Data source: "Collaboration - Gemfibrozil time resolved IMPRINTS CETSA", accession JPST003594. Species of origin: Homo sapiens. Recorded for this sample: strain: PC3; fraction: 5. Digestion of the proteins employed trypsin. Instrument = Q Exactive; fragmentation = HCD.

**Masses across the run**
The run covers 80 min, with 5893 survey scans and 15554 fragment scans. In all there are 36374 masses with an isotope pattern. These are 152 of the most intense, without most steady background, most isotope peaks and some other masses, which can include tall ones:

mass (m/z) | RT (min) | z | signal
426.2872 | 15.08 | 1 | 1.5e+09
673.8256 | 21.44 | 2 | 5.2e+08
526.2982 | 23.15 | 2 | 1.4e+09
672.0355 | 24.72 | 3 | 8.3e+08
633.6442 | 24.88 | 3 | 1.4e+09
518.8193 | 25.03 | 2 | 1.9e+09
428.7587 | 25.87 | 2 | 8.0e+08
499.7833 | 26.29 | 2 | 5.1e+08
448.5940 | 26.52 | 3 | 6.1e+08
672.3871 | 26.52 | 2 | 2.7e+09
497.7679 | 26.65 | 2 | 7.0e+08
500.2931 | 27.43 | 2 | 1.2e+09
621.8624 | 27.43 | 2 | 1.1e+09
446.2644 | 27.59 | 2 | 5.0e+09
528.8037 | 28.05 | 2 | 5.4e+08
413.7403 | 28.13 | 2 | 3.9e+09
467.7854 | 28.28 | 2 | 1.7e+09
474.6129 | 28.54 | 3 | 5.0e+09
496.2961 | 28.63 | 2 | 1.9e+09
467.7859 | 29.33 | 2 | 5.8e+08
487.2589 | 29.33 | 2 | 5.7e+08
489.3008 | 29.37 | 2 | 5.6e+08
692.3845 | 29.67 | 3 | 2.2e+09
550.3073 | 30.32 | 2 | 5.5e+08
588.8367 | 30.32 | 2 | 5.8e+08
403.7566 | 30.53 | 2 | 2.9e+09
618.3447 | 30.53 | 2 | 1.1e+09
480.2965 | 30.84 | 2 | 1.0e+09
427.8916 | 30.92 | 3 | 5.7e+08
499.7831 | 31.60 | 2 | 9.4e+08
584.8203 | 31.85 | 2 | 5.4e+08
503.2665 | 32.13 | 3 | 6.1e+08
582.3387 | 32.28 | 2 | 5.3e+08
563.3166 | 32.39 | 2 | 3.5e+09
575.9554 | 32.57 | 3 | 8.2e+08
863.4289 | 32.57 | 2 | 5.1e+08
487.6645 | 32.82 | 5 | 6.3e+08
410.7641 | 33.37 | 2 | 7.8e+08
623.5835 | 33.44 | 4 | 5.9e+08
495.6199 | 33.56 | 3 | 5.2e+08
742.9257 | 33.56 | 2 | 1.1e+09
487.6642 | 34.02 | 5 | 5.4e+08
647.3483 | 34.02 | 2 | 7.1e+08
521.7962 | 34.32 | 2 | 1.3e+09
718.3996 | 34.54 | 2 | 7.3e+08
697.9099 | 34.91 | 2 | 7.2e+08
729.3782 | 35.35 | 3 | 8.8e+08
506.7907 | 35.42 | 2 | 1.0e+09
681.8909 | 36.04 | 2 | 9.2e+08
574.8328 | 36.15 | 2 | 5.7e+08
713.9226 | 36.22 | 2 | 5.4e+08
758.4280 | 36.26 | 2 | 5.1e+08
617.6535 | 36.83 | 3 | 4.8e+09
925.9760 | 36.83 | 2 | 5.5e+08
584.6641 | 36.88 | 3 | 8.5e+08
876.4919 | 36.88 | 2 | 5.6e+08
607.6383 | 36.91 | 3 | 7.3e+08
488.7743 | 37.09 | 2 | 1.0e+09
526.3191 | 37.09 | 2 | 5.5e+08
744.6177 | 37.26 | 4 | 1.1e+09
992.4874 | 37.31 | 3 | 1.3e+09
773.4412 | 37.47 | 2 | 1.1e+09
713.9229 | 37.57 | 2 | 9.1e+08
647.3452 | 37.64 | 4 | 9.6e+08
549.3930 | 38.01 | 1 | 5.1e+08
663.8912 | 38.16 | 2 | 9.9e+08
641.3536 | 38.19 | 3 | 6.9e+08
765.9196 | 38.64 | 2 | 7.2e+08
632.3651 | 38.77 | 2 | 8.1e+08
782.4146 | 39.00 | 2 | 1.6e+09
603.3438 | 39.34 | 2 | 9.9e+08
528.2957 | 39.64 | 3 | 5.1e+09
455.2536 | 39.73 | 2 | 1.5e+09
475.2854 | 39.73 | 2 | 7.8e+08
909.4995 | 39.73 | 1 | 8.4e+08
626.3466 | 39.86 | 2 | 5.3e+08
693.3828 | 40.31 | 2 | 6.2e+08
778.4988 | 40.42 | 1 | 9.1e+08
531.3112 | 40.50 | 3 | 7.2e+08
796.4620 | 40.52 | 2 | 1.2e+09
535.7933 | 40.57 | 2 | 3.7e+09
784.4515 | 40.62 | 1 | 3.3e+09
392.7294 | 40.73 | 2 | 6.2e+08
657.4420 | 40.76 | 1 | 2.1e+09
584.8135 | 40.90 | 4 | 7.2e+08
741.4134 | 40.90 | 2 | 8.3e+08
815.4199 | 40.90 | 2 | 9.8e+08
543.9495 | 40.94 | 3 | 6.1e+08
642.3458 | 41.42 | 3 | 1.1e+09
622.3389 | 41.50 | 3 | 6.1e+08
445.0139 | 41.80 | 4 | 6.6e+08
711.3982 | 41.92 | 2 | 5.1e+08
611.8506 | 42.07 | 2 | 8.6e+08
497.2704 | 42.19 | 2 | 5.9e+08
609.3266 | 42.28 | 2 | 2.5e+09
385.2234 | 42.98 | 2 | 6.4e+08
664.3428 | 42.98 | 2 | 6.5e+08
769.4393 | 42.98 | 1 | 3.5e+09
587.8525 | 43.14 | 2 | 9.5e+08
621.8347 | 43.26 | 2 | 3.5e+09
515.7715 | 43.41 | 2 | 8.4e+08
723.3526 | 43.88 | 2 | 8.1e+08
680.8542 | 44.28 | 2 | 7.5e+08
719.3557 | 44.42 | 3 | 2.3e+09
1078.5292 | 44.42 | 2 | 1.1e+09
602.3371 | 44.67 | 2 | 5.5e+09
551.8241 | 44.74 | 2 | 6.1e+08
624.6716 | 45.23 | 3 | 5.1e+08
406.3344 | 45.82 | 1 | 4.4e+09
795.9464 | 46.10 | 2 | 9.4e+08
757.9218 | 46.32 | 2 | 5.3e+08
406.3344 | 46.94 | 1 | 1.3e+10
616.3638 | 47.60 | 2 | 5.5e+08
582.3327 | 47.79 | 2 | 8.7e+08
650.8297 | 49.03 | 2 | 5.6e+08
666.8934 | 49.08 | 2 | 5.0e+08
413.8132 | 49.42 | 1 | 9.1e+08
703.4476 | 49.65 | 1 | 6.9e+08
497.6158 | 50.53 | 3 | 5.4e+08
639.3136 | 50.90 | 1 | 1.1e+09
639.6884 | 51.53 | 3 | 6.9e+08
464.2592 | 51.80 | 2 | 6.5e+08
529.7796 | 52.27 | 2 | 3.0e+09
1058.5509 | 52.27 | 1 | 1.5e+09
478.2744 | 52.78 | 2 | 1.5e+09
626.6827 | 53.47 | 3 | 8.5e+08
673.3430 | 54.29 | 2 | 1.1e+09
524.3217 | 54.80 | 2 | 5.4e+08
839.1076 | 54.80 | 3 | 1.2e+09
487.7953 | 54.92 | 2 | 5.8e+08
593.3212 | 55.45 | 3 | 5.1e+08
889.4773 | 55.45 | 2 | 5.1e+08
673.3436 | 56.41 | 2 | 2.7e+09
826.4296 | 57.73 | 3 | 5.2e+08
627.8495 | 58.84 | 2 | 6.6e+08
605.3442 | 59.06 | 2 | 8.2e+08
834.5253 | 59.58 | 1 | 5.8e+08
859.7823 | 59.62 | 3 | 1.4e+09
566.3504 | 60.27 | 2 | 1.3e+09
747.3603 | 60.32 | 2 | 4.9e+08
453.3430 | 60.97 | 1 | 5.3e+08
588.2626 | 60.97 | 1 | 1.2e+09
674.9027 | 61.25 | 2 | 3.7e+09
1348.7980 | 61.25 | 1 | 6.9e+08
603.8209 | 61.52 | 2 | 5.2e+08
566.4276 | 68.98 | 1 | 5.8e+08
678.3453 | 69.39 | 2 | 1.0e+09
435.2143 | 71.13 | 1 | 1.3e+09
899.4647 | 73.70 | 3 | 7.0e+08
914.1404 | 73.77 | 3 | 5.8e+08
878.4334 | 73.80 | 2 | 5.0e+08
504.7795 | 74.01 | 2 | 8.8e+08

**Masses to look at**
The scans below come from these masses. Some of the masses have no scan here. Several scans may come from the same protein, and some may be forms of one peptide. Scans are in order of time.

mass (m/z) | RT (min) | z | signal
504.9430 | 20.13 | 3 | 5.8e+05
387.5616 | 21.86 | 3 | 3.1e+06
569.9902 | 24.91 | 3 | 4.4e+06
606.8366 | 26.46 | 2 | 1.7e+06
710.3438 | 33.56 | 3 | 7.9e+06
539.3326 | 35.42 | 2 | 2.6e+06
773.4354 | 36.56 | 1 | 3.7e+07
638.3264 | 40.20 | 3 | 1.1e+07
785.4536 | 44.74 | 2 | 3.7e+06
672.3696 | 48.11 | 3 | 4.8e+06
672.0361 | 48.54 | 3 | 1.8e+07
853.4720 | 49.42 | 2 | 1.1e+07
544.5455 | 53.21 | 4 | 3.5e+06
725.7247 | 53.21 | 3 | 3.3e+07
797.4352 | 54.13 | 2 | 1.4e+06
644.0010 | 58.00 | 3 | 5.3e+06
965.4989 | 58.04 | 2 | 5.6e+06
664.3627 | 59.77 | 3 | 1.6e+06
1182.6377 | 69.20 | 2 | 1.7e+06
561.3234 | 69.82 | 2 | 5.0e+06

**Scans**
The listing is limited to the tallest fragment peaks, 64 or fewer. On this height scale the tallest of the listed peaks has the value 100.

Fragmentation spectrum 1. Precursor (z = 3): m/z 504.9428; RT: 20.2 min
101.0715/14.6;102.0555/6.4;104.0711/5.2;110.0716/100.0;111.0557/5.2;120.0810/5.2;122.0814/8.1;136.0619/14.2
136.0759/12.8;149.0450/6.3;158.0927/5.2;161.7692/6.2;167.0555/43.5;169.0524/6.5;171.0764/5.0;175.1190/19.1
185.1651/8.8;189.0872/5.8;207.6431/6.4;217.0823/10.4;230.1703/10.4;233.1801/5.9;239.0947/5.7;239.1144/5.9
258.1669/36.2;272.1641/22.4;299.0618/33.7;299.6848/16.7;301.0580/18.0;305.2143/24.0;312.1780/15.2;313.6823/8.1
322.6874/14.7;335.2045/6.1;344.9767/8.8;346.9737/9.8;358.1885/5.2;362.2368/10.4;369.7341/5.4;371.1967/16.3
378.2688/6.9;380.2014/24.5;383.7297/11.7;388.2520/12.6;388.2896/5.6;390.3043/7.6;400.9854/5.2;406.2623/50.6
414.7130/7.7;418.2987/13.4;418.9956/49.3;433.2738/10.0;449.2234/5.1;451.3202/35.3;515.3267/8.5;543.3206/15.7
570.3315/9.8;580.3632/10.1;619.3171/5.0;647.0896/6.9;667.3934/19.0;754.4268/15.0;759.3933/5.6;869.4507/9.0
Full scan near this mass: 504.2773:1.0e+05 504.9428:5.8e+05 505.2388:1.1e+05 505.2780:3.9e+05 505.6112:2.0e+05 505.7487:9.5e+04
Fragment annotation: 102.0555 -> immonium E; 110.0716 -> immonium H; 272.1641 -> b2^2; 305.2143 -> tag ion; 313.6823 -> b3-H2O^2; 322.6874 -> b3^2; 371.1967 -> b4-H2O^2; 378.2688 -> a1; 380.2014 -> b4^2; 406.2623 -> b1; 414.7130 -> b5-H2O^2; 451.3202 -> y1; 515.3267 -> a2; 543.3206 -> b2; 580.3632 -> y2; 667.3934 -> y3; 754.4268 -> y4; 759.3933 -> b4; 869.4507 -> y5
Ranking:
1. [TMTpro]-THTDSSEK[TMTpro], 99%

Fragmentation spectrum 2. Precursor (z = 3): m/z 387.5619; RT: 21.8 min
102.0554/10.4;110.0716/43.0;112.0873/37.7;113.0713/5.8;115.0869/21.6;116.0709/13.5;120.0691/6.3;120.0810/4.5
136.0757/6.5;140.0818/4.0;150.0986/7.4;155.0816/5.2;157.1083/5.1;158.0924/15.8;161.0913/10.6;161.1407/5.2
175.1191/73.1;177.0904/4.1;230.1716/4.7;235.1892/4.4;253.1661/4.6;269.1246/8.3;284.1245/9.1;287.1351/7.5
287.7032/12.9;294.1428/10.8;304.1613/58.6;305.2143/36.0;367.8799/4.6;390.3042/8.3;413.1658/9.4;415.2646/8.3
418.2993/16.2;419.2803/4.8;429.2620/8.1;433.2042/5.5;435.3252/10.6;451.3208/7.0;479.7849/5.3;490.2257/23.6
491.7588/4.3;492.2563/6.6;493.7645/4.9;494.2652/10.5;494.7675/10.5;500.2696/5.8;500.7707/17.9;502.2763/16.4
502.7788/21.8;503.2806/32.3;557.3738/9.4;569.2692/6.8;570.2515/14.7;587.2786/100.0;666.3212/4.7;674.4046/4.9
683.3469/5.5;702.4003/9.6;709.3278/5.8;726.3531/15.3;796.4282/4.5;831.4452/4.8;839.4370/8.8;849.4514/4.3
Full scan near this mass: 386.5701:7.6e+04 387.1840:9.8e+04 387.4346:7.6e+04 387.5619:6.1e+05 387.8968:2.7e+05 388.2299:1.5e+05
Fragment annotation: 102.0554 -> immonium E; 112.0873 -> immonium R-NH3; 155.0816 -> int PG; 157.1083 -> y1-H2O; 158.0924 -> y1-NH3; 175.1191 -> y1; 284.1245 -> int PGE; 287.1351 -> y2-NH3; 287.7032 -> b2^2; 294.1428 -> y5^2; 304.1613 -> y2; 305.2143 -> tag ion; 390.3042 -> a1; 413.1658 -> int PGEE; 418.2993 -> b1; 429.2620 -> b5^2; 433.2042 -> y3; 490.2257 -> y4; 557.3738 -> b2-NH3; 569.2692 -> y5-H2O; 570.2515 -> y5-NH3; 587.2786 -> y5; 726.3531 -> y6-NH3
Ranking:
1. [TMTpro]-LRPGEER, 99%

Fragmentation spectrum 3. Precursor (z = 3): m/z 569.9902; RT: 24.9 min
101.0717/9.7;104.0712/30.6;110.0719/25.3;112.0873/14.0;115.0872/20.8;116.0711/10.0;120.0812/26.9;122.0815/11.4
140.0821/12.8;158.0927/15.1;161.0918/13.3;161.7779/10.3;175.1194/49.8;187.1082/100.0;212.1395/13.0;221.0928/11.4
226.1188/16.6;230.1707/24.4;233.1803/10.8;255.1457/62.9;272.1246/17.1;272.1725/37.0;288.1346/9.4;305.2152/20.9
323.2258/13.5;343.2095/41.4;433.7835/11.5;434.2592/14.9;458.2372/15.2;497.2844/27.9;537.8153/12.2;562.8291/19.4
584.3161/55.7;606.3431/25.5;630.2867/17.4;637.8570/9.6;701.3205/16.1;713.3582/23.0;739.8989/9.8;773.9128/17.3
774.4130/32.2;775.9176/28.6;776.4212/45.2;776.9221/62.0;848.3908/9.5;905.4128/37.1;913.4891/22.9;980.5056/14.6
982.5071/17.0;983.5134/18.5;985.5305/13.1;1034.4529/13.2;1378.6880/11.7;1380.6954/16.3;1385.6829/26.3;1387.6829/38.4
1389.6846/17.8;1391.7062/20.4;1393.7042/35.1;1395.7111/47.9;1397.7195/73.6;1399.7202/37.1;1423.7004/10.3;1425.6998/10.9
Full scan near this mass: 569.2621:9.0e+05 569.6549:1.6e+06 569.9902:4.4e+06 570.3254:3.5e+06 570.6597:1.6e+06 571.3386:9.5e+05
Fragment annotation: 101.0717 -> immonium Q; 112.0873 -> immonium R-NH3; 158.0927 -> y1-NH3; 175.1194 -> y1; 255.1457 -> y2-NH3; 272.1725 -> y2; 305.2152 -> tag ion; 433.7835 -> b2^2; 434.2592 -> b1; 497.2844 -> y4; 562.8291 -> b4^2; 584.3161 -> y5; 606.3431 -> b5^2; 637.8570 -> y8^2; 713.3582 -> y6
Ranking:
1. [TMTpro]-EK[TMTpro]EESPQPR, 99%

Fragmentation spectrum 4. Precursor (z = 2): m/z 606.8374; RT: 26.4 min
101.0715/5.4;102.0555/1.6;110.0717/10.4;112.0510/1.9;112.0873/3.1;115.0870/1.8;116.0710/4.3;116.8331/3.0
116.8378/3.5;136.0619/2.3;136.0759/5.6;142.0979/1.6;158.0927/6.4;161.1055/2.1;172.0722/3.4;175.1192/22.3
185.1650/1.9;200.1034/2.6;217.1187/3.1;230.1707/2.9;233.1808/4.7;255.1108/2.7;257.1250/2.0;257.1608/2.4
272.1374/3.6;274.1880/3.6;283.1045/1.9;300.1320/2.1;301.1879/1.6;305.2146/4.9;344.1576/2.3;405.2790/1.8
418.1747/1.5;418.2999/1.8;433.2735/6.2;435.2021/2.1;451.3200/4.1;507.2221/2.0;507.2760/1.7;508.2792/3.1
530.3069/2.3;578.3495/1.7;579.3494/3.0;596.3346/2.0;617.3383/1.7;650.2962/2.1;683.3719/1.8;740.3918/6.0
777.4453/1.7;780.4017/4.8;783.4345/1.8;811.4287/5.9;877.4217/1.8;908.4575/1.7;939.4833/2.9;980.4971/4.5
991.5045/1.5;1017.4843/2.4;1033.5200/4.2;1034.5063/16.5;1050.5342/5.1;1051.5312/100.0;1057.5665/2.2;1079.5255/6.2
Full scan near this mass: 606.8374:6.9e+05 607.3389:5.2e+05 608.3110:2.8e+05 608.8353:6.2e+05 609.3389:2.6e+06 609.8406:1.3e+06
Fragment annotation: 101.0715 -> immonium Q; 112.0873 -> immonium R-NH3; 136.0759 -> immonium Y; 158.0927 -> y1-NH3; 175.1192 -> y1; 257.1250 -> int GAQ; 257.1608 -> y2-NH3; 274.1880 -> y2; 305.2146 -> tag ion; 344.1576 -> int SGAQ; 405.2790 -> a1; 433.2735 -> b1; 530.3069 -> y5; 596.3346 -> b2; 617.3383 -> y6; 683.3719 -> b3; 740.3918 -> b4; 780.4017 -> y7; 783.4345 -> a5; 811.4287 -> b5; 939.4833 -> b6
Ranking:
1. [TMTpro]-QYSGAQVR, 99%

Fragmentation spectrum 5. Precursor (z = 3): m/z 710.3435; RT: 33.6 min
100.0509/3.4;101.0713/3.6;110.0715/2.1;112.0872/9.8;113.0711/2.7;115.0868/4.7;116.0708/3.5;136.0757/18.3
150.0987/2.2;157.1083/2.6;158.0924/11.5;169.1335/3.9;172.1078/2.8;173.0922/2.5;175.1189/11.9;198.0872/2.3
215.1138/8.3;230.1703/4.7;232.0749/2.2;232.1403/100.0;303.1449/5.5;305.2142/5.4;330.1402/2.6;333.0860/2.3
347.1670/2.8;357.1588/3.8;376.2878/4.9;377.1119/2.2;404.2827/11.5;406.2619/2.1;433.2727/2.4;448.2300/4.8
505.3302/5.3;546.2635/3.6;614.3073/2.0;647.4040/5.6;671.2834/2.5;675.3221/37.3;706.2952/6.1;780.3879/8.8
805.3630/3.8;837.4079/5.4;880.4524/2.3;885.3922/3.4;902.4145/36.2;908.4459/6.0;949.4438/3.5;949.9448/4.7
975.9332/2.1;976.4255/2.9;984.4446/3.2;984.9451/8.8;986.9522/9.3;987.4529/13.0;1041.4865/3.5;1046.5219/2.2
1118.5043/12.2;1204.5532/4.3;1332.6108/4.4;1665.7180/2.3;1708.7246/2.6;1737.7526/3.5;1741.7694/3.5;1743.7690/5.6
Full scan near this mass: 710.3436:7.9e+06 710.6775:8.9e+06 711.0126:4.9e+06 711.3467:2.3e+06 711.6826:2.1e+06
Fragment annotation: 101.0713 -> immonium Q; 112.0872 -> immonium R-NH3; 136.0757 -> immonium Y; 157.1083 -> y1-H2O; 158.0924 -> y1-NH3; 175.1189 -> y1; 215.1138 -> y2-NH3; 232.0749 -> int C[Carbamidomethyl]A; 232.1403 -> y2; 305.2142 -> tag ion; 330.1402 -> y3-NH3; 333.0860 -> int C[Carbamidomethyl]DG; 347.1670 -> y3; 357.1588 -> int PVC[Carbamidomethyl]; 376.2878 -> a1; 377.1119 -> int TC[Carbamidomethyl]D; 404.2827 -> b1; 448.2300 -> int GAYR; 505.3302 -> b2; 546.2635 -> y5; 614.3073 -> b8^2; 671.2834 -> int PVC[Carbamidomethyl]AQD; 675.3221 -> y12^2; 706.2952 -> y6; 780.3879 -> b4; 805.3630 -> y7; 837.4079 -> b5; 880.4524 -> a6; 885.3922 -> y8-NH3; 902.4145 -> y8; 908.4459 -> b6; 949.4438 -> b14^2; 949.9448 -> b14^2 M+1; 1041.4865 -> y9-NH3; 1204.5532 -> y10-NH3; 1332.6108 -> y12-NH3; 1708.7246 -> y15-NH3
Ranking:
1. [TMTpro]-VTC[Carbamidomethyl]DGAYRPVC[Carbamidomethyl]AQDGR, 99%

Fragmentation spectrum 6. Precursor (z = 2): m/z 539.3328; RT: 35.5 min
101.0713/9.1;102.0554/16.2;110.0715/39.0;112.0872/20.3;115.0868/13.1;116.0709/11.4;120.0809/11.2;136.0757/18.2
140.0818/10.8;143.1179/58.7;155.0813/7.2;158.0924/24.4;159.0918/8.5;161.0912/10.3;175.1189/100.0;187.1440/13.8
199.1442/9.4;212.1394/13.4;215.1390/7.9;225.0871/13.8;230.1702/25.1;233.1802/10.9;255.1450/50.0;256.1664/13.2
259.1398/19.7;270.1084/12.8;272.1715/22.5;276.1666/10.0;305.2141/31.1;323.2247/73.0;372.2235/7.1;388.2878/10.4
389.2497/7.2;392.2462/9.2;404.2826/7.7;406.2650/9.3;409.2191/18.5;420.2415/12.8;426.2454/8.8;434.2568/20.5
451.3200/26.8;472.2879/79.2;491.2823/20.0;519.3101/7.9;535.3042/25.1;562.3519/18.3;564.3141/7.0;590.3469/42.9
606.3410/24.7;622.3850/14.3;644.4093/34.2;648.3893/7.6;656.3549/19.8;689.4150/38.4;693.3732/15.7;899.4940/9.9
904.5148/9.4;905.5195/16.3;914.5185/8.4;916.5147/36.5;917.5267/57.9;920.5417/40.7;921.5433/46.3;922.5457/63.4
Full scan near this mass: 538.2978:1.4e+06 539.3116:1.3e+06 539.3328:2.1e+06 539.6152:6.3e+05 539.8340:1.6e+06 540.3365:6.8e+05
Fragment annotation: 102.0554 -> immonium E; 112.0872 -> immonium R-NH3; 158.0924 -> y1-NH3; 175.1189 -> y1; 256.1664 -> int GVV; 259.1398 -> y2-NH3; 276.1666 -> y2; 305.2141 -> tag ion; 372.2235 -> y3-NH3; 389.2497 -> y3; 406.2650 -> a1; 434.2568 -> b1; 491.2823 -> b2; 562.3519 -> a3; 590.3469 -> b3; 644.4093 -> y6; 689.4150 -> b4
Ranking:
1. [TMTpro]-EGVVITR, 98%

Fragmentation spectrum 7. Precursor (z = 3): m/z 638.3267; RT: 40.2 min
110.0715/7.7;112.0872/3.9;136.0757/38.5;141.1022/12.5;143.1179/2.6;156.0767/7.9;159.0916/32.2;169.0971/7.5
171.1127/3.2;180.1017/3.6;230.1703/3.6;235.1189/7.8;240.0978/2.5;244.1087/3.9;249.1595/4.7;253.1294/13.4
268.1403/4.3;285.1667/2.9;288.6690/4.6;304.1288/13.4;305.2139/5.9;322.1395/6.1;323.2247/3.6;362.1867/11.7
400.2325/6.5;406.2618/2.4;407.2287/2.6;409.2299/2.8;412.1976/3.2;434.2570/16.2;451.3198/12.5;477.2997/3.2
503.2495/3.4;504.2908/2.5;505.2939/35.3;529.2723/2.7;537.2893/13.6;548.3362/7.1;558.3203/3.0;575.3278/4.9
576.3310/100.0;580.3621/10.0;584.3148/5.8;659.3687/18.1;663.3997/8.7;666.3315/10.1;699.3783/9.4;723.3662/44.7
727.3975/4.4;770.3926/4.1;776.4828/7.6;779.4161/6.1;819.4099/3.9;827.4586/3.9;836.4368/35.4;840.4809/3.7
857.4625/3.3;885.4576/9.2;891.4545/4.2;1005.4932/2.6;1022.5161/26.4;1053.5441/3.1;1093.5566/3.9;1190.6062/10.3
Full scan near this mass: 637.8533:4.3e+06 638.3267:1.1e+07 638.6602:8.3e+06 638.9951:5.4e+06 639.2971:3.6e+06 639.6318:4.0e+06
Fragment annotation: 110.0715 -> immonium H; 112.0872 -> immonium R-NH3; 141.1022 -> int PA-CO; 143.1179 -> int GL-CO; 156.0767 -> y1; 159.0916 -> immonium W; 169.0971 -> int PA; 171.1127 -> int GL; 235.1189 -> y2-H2O; 244.1087 -> int WG; 253.1294 -> y2; 285.1667 -> int QR; 305.2139 -> tag ion; 406.2618 -> a1; 409.2299 -> y3; 412.1976 -> int PAWG; 434.2570 -> b1; 477.2997 -> a2; 503.2495 -> y8-NH3^2; 505.2939 -> b2; 537.2893 -> y4; 548.3362 -> a3; 558.3203 -> b3-H2O; 576.3310 -> b3; 659.3687 -> b4-CH4SO; 666.3315 -> y5; 723.3662 -> b4; 779.4161 -> y6; 819.4099 -> y7-NH3; 827.4586 -> b6-CH4SO; 836.4368 -> y7; 891.4545 -> b6; 1005.4932 -> y8-NH3; 1022.5161 -> y8; 1093.5566 -> y9; 1190.6062 -> y10
Ranking:
1. [TMTpro]-EAAM[Oxidation]PAWGLEQRPH, 99%

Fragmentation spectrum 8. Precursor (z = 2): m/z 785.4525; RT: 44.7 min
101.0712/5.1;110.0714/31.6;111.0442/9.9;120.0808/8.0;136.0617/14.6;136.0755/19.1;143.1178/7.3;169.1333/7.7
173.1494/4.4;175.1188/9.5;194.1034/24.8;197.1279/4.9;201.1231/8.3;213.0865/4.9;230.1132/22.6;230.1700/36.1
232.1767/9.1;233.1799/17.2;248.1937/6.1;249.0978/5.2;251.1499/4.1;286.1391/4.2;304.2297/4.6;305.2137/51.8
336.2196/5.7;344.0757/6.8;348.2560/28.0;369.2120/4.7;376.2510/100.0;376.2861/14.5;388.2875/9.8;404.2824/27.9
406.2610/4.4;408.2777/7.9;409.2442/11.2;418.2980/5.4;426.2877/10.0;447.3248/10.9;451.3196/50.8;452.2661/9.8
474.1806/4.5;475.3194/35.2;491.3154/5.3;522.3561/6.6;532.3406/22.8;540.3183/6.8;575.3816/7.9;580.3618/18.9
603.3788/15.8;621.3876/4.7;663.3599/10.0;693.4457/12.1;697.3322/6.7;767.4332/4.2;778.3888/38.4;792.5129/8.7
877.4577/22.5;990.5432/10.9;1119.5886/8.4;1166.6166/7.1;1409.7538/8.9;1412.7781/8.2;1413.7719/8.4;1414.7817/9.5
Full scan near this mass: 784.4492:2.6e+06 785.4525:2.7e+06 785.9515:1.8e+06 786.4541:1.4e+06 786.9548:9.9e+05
Fragment annotation: 305.2137 -> tag ion; 376.2861 -> a1; 404.2824 -> b1; 451.3196 -> y1; 491.3154 -> b2; 580.3618 -> y2; 663.3599 -> b4; 693.4457 -> y3; 778.3888 -> b5; 792.5129 -> y4; 877.4577 -> b6; 990.5432 -> b7; 1119.5886 -> b8; 1166.6166 -> y8
Ranking:
1. [TMTpro]-VSGDDVIEK[TMTpro], 99%

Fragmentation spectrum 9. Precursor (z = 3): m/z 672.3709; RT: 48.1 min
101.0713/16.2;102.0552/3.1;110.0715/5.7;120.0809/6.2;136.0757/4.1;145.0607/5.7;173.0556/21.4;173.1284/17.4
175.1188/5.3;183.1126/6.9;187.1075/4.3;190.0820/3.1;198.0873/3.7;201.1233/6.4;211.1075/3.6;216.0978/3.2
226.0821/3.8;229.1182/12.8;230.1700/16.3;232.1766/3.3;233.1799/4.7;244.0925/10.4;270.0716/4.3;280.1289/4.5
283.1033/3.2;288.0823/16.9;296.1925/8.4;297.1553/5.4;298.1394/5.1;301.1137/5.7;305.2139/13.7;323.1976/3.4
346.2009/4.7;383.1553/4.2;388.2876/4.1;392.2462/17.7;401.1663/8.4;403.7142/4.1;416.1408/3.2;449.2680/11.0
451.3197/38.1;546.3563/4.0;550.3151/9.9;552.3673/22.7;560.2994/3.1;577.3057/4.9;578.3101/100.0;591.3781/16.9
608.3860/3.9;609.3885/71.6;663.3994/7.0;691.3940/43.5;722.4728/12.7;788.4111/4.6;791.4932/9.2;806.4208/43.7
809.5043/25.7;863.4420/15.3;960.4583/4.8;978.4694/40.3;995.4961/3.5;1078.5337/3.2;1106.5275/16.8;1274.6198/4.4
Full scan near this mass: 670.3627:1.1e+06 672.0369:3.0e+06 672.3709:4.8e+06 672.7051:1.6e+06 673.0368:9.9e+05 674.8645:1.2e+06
Fragment annotation: 101.0713 -> immonium Q; 102.0552 -> immonium E; 145.0607 -> int N[Deamidated]G-CO; 173.0556 -> int N[Deamidated]G; 173.1284 -> int SL-CO; 183.1126 -> int SL-H2O; 187.1075 -> int VS; 201.1233 -> int SL; 216.0978 -> int DQ-CO; 229.1182 -> int LN[Deamidated]; 244.0925 -> int DQ; 288.0823 -> int N[Deamidated]GD; 296.1925 -> y3-H2O^2; 301.1137 -> int GDQ; 305.2139 -> tag ion; 392.2462 -> b1; 401.1663 -> int LN[Deamidated]GD; 416.1408 -> int N[Deamidated]GDQ; 449.2680 -> b2; 451.3197 -> y1; 550.3151 -> a3; 552.3673 -> y2; 560.2994 -> b3-H2O; 578.3101 -> b3; 591.3781 -> y3-H2O; 609.3885 -> y3; 663.3994 -> a4; 691.3940 -> b4; 722.4728 -> y4; 788.4111 -> b5-H2O; 791.4932 -> y5-H2O; 806.4208 -> b5; 809.5043 -> y5; 863.4420 -> b6; 960.4583 -> b7-H2O; 978.4694 -> b7; 1078.5337 -> a8; 1106.5275 -> b8; 1274.6198 -> b10-H2O
Ranking:
1. [TMTpro]-SGELN[Deamidated]GDQVSLGTK[TMTpro] isolated at M+1, 90%

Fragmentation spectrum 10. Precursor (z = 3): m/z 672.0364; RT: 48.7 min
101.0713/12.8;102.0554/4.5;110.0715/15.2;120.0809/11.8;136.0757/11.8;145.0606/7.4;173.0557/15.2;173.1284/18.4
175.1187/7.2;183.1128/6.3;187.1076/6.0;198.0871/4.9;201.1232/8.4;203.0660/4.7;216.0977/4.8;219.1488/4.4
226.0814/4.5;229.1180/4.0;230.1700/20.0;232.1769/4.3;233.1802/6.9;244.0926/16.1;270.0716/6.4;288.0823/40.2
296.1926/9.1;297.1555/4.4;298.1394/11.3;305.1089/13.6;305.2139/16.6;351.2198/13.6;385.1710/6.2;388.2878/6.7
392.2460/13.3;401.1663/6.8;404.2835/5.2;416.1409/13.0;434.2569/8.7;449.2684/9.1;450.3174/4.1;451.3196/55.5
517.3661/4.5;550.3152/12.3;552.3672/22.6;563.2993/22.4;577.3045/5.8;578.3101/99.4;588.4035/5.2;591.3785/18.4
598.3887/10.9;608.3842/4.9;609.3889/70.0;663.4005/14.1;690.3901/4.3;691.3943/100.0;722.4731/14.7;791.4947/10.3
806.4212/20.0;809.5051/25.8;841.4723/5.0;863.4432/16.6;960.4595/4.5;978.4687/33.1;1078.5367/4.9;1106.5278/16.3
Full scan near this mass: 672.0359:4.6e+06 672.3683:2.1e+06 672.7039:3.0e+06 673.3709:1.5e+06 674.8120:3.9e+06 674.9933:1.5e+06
Fragment annotation: 101.0713 -> immonium Q; 102.0554 -> immonium E; 145.0606 -> int N[Deamidated]G-CO; 173.0557 -> int N[Deamidated]G; 173.1284 -> int SL-CO; 183.1128 -> int SL-H2O; 187.1076 -> int VS; 201.1232 -> int SL; 216.0977 -> int DQ-CO; 229.1180 -> int LN[Deamidated]; 244.0926 -> int DQ; 288.0823 -> int N[Deamidated]GD; 296.1926 -> y3-H2O^2; 305.2139 -> tag ion; 392.2460 -> b1; 401.1663 -> int LN[Deamidated]GD; 416.1409 -> int N[Deamidated]GDQ; 449.2684 -> b2; 451.3196 -> y1; 550.3152 -> a3; 552.3672 -> y2; 578.3101 -> b3; 591.3785 -> y3-H2O; 609.3889 -> y3; 663.4005 -> a4; 691.3943 -> b4; 722.4731 -> y4; 791.4947 -> y5-H2O; 806.4212 -> b5; 809.5051 -> y5; 863.4432 -> b6; 960.4595 -> b7-H2O; 978.4687 -> b7; 1078.5367 -> a8; 1106.5278 -> b8
Ranking:
1. [TMTpro]-SGELN[Deamidated]GDQVSLGTK[TMTpro], 99%

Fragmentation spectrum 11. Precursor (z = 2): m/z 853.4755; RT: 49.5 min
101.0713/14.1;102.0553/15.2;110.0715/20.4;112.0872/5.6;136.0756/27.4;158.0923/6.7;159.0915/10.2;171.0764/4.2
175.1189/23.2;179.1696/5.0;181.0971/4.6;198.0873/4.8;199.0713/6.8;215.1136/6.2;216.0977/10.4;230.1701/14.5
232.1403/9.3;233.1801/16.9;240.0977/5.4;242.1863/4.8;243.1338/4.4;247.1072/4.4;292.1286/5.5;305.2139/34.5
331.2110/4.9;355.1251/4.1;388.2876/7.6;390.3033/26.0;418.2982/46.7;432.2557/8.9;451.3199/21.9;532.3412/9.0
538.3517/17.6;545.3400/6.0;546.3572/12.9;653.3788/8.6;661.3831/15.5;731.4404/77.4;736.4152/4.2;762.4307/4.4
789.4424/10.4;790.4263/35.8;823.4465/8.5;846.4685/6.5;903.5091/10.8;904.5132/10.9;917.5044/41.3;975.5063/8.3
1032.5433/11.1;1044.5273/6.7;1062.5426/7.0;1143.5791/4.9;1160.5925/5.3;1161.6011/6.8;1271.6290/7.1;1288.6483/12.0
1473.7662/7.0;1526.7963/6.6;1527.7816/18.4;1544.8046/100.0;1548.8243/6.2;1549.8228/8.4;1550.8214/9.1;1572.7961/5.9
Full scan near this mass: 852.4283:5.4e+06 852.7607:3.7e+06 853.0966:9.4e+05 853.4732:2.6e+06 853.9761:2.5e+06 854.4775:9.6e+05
Fragment annotation: 101.0713 -> immonium Q; 112.0872 -> immonium R-NH3; 158.0923 -> y1-NH3; 175.1189 -> y1; 215.1136 -> y2-NH3; 232.1403 -> y2; 305.2139 -> tag ion; 331.2110 -> y3; 390.3033 -> a1; 418.2982 -> b1; 432.2557 -> y4; 545.3400 -> y5; 546.3572 -> b2; 731.4404 -> y7; 789.4424 -> b4; 846.4685 -> y8; 917.5044 -> y9; 975.5063 -> b6; 1044.5273 -> b7-H2O; 1062.5426 -> b7; 1160.5925 -> y11; 1161.6011 -> b8; 1271.6290 -> y12-NH3; 1288.6483 -> y12
Ranking:
1. [TMTpro]-IQQDADSVITVGR, 99%

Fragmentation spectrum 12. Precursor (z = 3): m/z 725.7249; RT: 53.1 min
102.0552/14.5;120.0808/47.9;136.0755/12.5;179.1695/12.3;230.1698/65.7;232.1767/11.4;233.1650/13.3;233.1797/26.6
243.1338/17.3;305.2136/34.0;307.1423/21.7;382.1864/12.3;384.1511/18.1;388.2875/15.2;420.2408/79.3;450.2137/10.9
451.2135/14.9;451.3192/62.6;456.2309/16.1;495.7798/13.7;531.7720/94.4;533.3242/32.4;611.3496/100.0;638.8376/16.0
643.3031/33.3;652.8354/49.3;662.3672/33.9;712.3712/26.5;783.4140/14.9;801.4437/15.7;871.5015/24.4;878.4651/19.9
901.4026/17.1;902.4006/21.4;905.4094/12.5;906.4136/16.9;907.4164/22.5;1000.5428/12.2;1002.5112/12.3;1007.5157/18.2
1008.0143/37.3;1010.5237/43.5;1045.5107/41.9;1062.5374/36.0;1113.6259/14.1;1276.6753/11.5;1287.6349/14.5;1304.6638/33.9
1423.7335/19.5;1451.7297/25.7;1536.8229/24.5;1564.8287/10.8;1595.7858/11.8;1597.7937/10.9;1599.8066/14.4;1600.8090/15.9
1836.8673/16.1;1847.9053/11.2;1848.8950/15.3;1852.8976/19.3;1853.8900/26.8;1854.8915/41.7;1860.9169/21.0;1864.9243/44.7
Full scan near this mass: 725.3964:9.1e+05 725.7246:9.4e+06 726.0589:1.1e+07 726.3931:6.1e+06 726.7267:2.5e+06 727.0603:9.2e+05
Fragment annotation: 102.0552 -> immonium E; 120.0808 -> immonium F; 243.1338 -> int IE; 305.2136 -> tag ion; 420.2408 -> b1; 451.3192 -> y1; 531.7720 -> b6^2; 533.3242 -> b2; 611.3496 -> y2; 652.8354 -> b8^2; 662.3672 -> b3; 801.4437 -> b4-NH3; 871.5015 -> y4; 878.4651 -> y11^2; 1000.5428 -> y5; 1045.5107 -> b6-NH3; 1062.5374 -> b6; 1113.6259 -> y6; 1276.6753 -> a8; 1287.6349 -> b8-NH3; 1304.6638 -> b8; 1423.7335 -> a9; 1451.7297 -> b9; 1536.8229 -> a10; 1564.8287 -> b10
Ranking:
1. [TMTpro]-DIEREDIEFIC[Carbamidomethyl]K[TMTpro], 99%

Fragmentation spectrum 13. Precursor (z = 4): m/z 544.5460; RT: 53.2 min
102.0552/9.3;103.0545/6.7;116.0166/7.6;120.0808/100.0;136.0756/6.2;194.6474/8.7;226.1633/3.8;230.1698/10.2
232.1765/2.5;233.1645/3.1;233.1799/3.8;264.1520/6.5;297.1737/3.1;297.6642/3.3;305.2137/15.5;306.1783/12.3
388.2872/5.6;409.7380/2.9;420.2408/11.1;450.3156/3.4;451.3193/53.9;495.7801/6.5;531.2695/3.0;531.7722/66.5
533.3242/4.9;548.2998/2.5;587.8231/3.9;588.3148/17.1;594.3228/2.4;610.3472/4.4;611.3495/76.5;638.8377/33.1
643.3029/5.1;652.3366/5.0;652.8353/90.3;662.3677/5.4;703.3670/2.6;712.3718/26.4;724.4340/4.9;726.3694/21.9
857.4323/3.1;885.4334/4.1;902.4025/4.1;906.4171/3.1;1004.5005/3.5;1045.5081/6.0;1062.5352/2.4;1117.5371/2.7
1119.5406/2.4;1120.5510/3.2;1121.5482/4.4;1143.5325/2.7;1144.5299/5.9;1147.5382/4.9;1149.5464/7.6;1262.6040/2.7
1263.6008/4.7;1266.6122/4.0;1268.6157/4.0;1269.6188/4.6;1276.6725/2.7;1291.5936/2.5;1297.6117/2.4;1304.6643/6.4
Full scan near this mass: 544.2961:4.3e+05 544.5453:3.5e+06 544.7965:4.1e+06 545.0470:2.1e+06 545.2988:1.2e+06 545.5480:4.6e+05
The same neutral mass as scan 12, in a different charge state and at about the same time. Recurring here: scan 12's b2, b3, b6, b6^2, b8, b8^2, y1 and y2.
Fragment annotation: 102.0552 -> immonium E; 120.0808 -> immonium F; 226.1633 -> y1^2; 297.6642 -> y2-NH3^2; 305.2137 -> tag ion; 306.1783 -> y2^2; 409.7380 -> b4^2; 420.2408 -> b1; 451.3193 -> y1; 531.7722 -> b6^2; 533.3242 -> b2; 588.3148 -> b7^2; 594.3228 -> y2-NH3; 611.3495 -> y2; 652.8353 -> b8^2; 662.3677 -> b3; 724.4340 -> y3; 726.3694 -> b9^2; 1045.5081 -> b6-NH3; 1062.5352 -> b6; 1276.6725 -> a8; 1304.6643 -> b8
Ranking:
1. [TMTpro]-DIEREDIEFIC[Carbamidomethyl]K[TMTpro], 99%

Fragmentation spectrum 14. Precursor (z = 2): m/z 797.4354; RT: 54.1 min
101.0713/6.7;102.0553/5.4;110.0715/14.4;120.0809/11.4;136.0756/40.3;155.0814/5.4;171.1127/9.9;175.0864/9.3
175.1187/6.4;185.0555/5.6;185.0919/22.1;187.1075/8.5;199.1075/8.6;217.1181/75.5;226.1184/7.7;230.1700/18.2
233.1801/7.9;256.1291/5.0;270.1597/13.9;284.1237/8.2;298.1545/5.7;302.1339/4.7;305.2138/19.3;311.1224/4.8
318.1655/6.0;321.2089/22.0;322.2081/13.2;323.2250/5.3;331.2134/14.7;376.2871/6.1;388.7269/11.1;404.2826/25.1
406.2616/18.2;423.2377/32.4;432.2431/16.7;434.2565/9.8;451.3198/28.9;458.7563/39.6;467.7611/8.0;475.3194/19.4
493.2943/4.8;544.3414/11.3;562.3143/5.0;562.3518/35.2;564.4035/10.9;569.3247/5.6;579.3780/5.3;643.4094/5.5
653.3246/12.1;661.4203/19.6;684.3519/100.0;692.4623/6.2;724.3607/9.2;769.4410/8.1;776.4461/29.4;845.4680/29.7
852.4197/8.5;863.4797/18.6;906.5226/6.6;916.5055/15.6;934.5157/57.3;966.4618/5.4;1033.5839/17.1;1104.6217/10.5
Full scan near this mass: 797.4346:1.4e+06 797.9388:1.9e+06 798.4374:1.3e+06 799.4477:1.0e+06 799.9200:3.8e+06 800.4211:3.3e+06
Fragment annotation: 102.0553 -> y1-H2O; 199.1075 -> y2-H2O; 217.1181 -> y2; 284.1237 -> int SVD-H2O; 302.1339 -> int SVD; 305.2138 -> tag ion; 318.1655 -> y3; 376.2871 -> a1; 404.2826 -> b1; 475.3194 -> b2; 544.3414 -> b3-H2O; 562.3518 -> b3; 643.4094 -> b4-H2O; 661.4203 -> b4; 776.4461 -> b5; 845.4680 -> b6-H2O; 863.4797 -> b6; 906.5226 -> a7; 916.5055 -> b7-H2O; 934.5157 -> b7; 1033.5839 -> b8; 1104.6217 -> b9
Ranking:
1. [TMTpro]-VASVDSAVAATTPT, 99%

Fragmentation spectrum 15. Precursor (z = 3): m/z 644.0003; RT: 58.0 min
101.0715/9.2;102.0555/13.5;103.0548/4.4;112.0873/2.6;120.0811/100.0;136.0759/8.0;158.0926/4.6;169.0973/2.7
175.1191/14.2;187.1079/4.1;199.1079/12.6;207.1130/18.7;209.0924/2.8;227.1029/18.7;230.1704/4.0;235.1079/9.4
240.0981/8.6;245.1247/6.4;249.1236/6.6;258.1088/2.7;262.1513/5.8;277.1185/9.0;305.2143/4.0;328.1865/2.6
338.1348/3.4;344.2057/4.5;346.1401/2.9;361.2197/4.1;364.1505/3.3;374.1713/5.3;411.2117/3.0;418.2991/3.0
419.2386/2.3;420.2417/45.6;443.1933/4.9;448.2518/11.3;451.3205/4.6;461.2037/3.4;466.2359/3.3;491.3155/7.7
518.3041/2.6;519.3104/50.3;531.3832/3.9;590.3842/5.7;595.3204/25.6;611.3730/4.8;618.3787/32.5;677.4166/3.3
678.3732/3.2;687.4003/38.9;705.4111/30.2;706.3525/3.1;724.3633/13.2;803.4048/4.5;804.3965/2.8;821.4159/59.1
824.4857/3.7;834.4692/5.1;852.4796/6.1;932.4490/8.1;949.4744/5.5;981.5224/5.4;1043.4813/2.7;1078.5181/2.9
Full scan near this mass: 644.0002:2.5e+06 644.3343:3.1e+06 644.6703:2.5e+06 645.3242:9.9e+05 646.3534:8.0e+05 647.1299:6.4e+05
Fragment annotation: 101.0715 -> immonium Q; 102.0555 -> immonium E; 112.0873 -> immonium R-NH3; 120.0811 -> immonium F; 158.0926 -> y1-NH3; 169.0973 -> int VS-H2O; 175.1191 -> y1; 187.1079 -> int VS; 199.1079 -> int PE-CO; 207.1130 -> int SF-CO; 209.0924 -> int PE-H2O; 227.1029 -> int PE; 235.1079 -> int SF; 240.0981 -> int EQ-H2O; 245.1247 -> y2-NH3; 249.1236 -> int FE-CO; 258.1088 -> int EQ; 262.1513 -> y2; 277.1185 -> int FE; 305.2143 -> tag ion; 346.1401 -> int SFE-H2O; 361.2197 -> y3; 364.1505 -> int SFE; 374.1713 -> int PEF; 411.2117 -> y7^2; 420.2417 -> b1; 448.2518 -> y4; 461.2037 -> int PEFS; 466.2359 -> y8-H2O^2; 491.3155 -> a2; 519.3104 -> b2; 590.3842 -> a3; 595.3204 -> y5; 618.3787 -> b3; 677.4166 -> a4; 687.4003 -> b4-H2O; 705.4111 -> b4; 706.3525 -> y12^2; 724.3633 -> y6; 803.4048 -> y7-H2O; 804.3965 -> y7-NH3; 821.4159 -> y7; 824.4857 -> a5; 834.4692 -> b5-H2O; 852.4796 -> b5; 932.4490 -> y8-NH3; 949.4744 -> y8; 981.5224 -> b6; 1078.5181 -> y9
Ranking:
1. [TMTpro]-DVVSFEQPEFSVSR, 99%

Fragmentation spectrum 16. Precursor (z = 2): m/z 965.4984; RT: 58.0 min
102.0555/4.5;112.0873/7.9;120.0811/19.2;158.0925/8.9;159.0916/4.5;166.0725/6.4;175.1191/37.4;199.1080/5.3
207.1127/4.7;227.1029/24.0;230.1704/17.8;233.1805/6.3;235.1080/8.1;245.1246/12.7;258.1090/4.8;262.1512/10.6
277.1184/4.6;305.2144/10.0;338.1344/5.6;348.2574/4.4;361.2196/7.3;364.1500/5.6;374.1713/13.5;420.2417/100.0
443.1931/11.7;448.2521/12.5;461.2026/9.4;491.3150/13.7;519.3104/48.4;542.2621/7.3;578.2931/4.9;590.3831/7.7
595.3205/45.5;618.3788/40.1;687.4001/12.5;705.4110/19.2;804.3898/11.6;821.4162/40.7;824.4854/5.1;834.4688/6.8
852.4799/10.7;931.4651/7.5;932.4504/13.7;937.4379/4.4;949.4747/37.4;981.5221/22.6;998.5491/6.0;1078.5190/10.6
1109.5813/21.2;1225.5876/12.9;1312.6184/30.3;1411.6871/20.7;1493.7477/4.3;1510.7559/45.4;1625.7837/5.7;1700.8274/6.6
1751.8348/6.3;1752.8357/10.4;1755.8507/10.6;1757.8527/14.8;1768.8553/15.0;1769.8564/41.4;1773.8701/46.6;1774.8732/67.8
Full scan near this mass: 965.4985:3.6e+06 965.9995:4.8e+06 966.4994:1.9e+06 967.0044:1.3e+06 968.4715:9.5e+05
The same neutral mass as scan 15, at another charge and at about the same time. The peaks in common include that scan's y1, y2, y3, y4, y5, y7, y8 and y9.
Fragment annotation: 102.0555 -> immonium E; 112.0873 -> immonium R-NH3; 120.0811 -> immonium F; 158.0925 -> y1-NH3; 175.1191 -> y1; 199.1080 -> int PE-CO; 207.1127 -> int SF-CO; 227.1029 -> int PE; 235.1080 -> int SF; 245.1246 -> y2-NH3; 258.1090 -> int EQ; 262.1512 -> y2; 277.1184 -> int FE; 305.2144 -> tag ion; 361.2196 -> y3; 364.1500 -> int SFE; 374.1713 -> int PEF; 420.2417 -> b1; 448.2521 -> y4; 461.2026 -> int PEFS; 491.3150 -> a2; 519.3104 -> b2; 578.2931 -> y5-NH3; 590.3831 -> a3; 595.3205 -> y5; 618.3788 -> b3; 687.4001 -> b4-H2O; 705.4110 -> b4; 804.3898 -> y7-NH3; 821.4162 -> y7; 824.4854 -> a5; 834.4688 -> b5-H2O; 852.4799 -> b5; 931.4651 -> y8-H2O; 932.4504 -> y8-NH3; 949.4747 -> y8; 981.5221 -> b6; 1078.5190 -> y9; 1109.5813 -> b7; 1225.5876 -> y10; 1312.6184 -> y11; 1411.6871 -> y12; 1510.7559 -> y13
Ranking:
1. [TMTpro]-DVVSFEQPEFSVSR, 99%

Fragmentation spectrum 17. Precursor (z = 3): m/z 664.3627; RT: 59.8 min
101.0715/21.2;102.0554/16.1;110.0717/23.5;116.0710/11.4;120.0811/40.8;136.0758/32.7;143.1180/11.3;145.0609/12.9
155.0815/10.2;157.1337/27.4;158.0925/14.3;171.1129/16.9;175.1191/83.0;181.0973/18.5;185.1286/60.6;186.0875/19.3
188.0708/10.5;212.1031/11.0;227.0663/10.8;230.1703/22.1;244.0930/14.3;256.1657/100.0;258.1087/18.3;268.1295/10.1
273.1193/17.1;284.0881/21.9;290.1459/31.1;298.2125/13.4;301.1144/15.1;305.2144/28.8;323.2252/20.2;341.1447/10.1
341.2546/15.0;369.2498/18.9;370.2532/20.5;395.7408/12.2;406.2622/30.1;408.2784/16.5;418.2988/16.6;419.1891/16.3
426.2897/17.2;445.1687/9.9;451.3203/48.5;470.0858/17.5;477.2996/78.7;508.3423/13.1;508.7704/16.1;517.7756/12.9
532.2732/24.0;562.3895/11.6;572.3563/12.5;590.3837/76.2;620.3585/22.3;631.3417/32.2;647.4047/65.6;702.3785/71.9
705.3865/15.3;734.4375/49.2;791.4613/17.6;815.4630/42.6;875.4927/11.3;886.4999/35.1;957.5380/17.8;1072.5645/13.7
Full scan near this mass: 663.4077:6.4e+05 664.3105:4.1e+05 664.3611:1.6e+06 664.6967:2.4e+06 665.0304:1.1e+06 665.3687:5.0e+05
Fragment annotation: 101.0715 -> immonium Q; 102.0554 -> immonium E; 143.1180 -> int LG-CO; 145.0609 -> int GS; 157.1337 -> int AL-CO; 158.0925 -> y1-NH3; 171.1129 -> int LG; 175.1191 -> y1; 185.1286 -> int AL; 186.0875 -> int GQ; 244.0930 -> int QD; 256.1657 -> int AAL; 258.1087 -> int DAA; 273.1193 -> y2-NH3; 290.1459 -> y2; 301.1144 -> int GQD; 305.2144 -> tag ion; 406.2622 -> b1; 419.1891 -> y3; 477.2996 -> b2; 532.2732 -> y4; 562.3895 -> a3; 590.3837 -> b3; 631.3417 -> y5; 647.4047 -> b4; 702.3785 -> y6; 734.4375 -> b5; 791.4613 -> b6; 815.4630 -> y7; 886.4999 -> y8; 957.5380 -> y9; 1072.5645 -> y10
Ranking:
1. [TMTpro]-TALGSGQDAALAVLEDR, 99%

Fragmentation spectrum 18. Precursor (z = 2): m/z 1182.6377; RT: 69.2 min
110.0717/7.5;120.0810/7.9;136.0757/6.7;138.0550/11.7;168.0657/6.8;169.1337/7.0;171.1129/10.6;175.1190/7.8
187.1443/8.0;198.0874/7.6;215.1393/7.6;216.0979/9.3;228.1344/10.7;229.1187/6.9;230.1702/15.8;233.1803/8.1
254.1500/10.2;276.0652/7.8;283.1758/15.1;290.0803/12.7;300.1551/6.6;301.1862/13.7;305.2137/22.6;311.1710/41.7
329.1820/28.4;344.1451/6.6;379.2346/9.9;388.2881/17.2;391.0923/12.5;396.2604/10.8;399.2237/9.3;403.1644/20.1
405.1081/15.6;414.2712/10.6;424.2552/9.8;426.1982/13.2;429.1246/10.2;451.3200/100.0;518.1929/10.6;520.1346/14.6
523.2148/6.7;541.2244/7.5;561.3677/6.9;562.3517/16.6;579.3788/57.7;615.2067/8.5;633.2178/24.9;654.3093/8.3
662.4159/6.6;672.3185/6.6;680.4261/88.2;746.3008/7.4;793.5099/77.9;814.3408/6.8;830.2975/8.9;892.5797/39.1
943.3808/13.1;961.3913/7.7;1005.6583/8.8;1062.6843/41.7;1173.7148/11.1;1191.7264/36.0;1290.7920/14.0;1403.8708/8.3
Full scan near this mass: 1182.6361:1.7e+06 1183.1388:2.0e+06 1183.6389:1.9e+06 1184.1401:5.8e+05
Fragment annotation: 171.1129 -> b2; 187.1443 -> int TI-CO; 198.0874 -> int GGT-H2O; 215.1393 -> int TI; 216.0979 -> int GGT; 228.1344 -> b3; 229.1187 -> int ID; 276.0652 -> int DC[Carbamidomethyl]; 290.0803 -> int C[Carbamidomethyl]E; 300.1551 -> int EGL; 301.1862 -> a4; 305.2137 -> tag ion; 311.1710 -> b4-H2O; 329.1820 -> b4; 344.1451 -> int IDD; 391.0923 -> int DDC[Carbamidomethyl]; 399.2237 -> int LVEG; 403.1644 -> int C[Carbamidomethyl]EL; 405.1081 -> int DC[Carbamidomethyl]E; 424.2552 -> b5-H2O; 451.3200 -> y1; 518.1929 -> int DC[Carbamidomethyl]EL; 520.1346 -> int DDC[Carbamidomethyl]E; 561.3677 -> y2-H2O; 562.3517 -> y2-NH3; 579.3788 -> y2; 654.3093 -> b7-H2O; 662.4159 -> y3-H2O; 672.3185 -> b7; 680.4261 -> y3; 793.5099 -> y4; 814.3408 -> b8-H2O; 892.5797 -> y5; 943.3808 -> b9-H2O; 961.3913 -> b9; 1005.6583 -> y6; 1062.6843 -> y7; 1173.7148 -> y8-H2O; 1191.7264 -> y8; 1290.7920 -> y9; 1403.8708 -> y10
Ranking:
1. LGGTIDDC[Carbamidomethyl]ELVEGLVLTQK[TMTpro], 99%

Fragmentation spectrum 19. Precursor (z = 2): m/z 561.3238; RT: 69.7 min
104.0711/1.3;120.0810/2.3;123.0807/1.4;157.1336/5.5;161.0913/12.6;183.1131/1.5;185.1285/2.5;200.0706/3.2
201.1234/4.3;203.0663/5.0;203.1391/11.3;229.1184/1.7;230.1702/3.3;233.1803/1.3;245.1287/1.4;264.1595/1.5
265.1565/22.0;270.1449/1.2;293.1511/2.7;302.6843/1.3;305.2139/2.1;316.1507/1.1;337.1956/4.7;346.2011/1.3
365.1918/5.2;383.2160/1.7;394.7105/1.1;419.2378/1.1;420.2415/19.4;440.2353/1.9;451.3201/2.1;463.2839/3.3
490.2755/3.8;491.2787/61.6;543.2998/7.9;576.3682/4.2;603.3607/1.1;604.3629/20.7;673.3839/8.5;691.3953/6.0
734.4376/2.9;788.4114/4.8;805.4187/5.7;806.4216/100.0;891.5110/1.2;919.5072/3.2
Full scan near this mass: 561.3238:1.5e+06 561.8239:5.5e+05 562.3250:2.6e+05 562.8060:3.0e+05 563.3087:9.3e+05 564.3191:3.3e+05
Fragment annotation: 183.1131 -> int LS-H2O; 185.1285 -> y2-H2O; 201.1234 -> int LS; 203.0663 -> int SD; 203.1391 -> y2; 229.1184 -> int DL; 305.2139 -> tag ion; 316.1507 -> int LSD; 420.2415 -> b1; 463.2839 -> a2; 491.2787 -> b2; 576.3682 -> a3; 604.3629 -> b3; 673.3839 -> b4-H2O; 691.3953 -> b4; 788.4114 -> b5-H2O; 806.4216 -> b5; 891.5110 -> a6; 919.5072 -> b6
Ranking:
1. [TMTpro]-DALSDLAL, 99%

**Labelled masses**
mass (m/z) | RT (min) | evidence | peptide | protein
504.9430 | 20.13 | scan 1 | [TMTpro]-THTDSSEK[TMTpro] | ACBD3
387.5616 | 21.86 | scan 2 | [TMTpro]-LRPGEER | ITGB4
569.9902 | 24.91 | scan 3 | [TMTpro]-EK[TMTpro]EESPQPR | CUSTOS
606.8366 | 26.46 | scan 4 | [TMTpro]-QYSGAQVR | EEF1G
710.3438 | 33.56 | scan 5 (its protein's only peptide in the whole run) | [TMTpro]-VTC[Carbamidomethyl]DGAYRPVC[Carbamidomethyl]AQDGR | AGRN (rests on one peptide)
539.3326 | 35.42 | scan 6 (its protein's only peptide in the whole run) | [TMTpro]-EGVVITR | NAAA (rests on one peptide)
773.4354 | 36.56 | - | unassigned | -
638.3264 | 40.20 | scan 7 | [TMTpro]-EAAM[Oxidation]PAWGLEQRPH | CUSTOS
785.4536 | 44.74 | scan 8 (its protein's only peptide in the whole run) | [TMTpro]-VSGDDVIEK[TMTpro] | RTN3 (rests on one peptide)
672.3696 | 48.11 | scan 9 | [TMTpro]-SGELN[Deamidated]GDQVSLGTK[TMTpro] isolated at M+1 | CUSTOS
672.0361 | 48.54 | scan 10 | [TMTpro]-SGELN[Deamidated]GDQVSLGTK[TMTpro] | CUSTOS
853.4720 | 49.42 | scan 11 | [TMTpro]-IQQDADSVITVGR | ACBD3
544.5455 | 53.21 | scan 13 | [TMTpro]-DIEREDIEFIC[Carbamidomethyl]K[TMTpro] | CCT4
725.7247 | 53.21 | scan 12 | [TMTpro]-DIEREDIEFIC[Carbamidomethyl]K[TMTpro] | CCT4
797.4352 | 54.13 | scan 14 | [TMTpro]-VASVDSAVAATTPT | CUSTOS
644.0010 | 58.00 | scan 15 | [TMTpro]-DVVSFEQPEFSVSR | ITGB4
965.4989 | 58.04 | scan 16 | [TMTpro]-DVVSFEQPEFSVSR | ITGB4
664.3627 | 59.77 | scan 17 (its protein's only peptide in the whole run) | [TMTpro]-TALGSGQDAALAVLEDR | PSMB10 (rests on one peptide)
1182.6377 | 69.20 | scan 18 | LGGTIDDC[Carbamidomethyl]ELVEGLVLTQK[TMTpro] | CCT4
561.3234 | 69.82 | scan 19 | [TMTpro]-DALSDLAL | CCT4

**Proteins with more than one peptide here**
- Scans 1 and 11: 2 peptides of Golgi resident protein GCP60 (ACBD3, Q9H3P7). These scans cover residues 340-347 and 387-399 of its 528 residues.
- Scans 2, 15 and 16: 2 peptides of Integrin beta-4 (ITGB4, P16144). These scans cover residues 110-116 and 990-1003 of its 1822 residues.
- Scans 3, 7, 9, 10 and 14: 4 peptides of Protein CUSTOS (CUSTOS, Q96C57). These scans cover residues 28-41, 134-142, 200-213 and 223-236 of its 262 residues.
- Scans 12, 13, 18 and 19: 3 peptides of T-complex protein 1 subunit delta (CCT4, P50991). These scans cover residues 214-232, 307-314 and 327-338 of its 539 residues.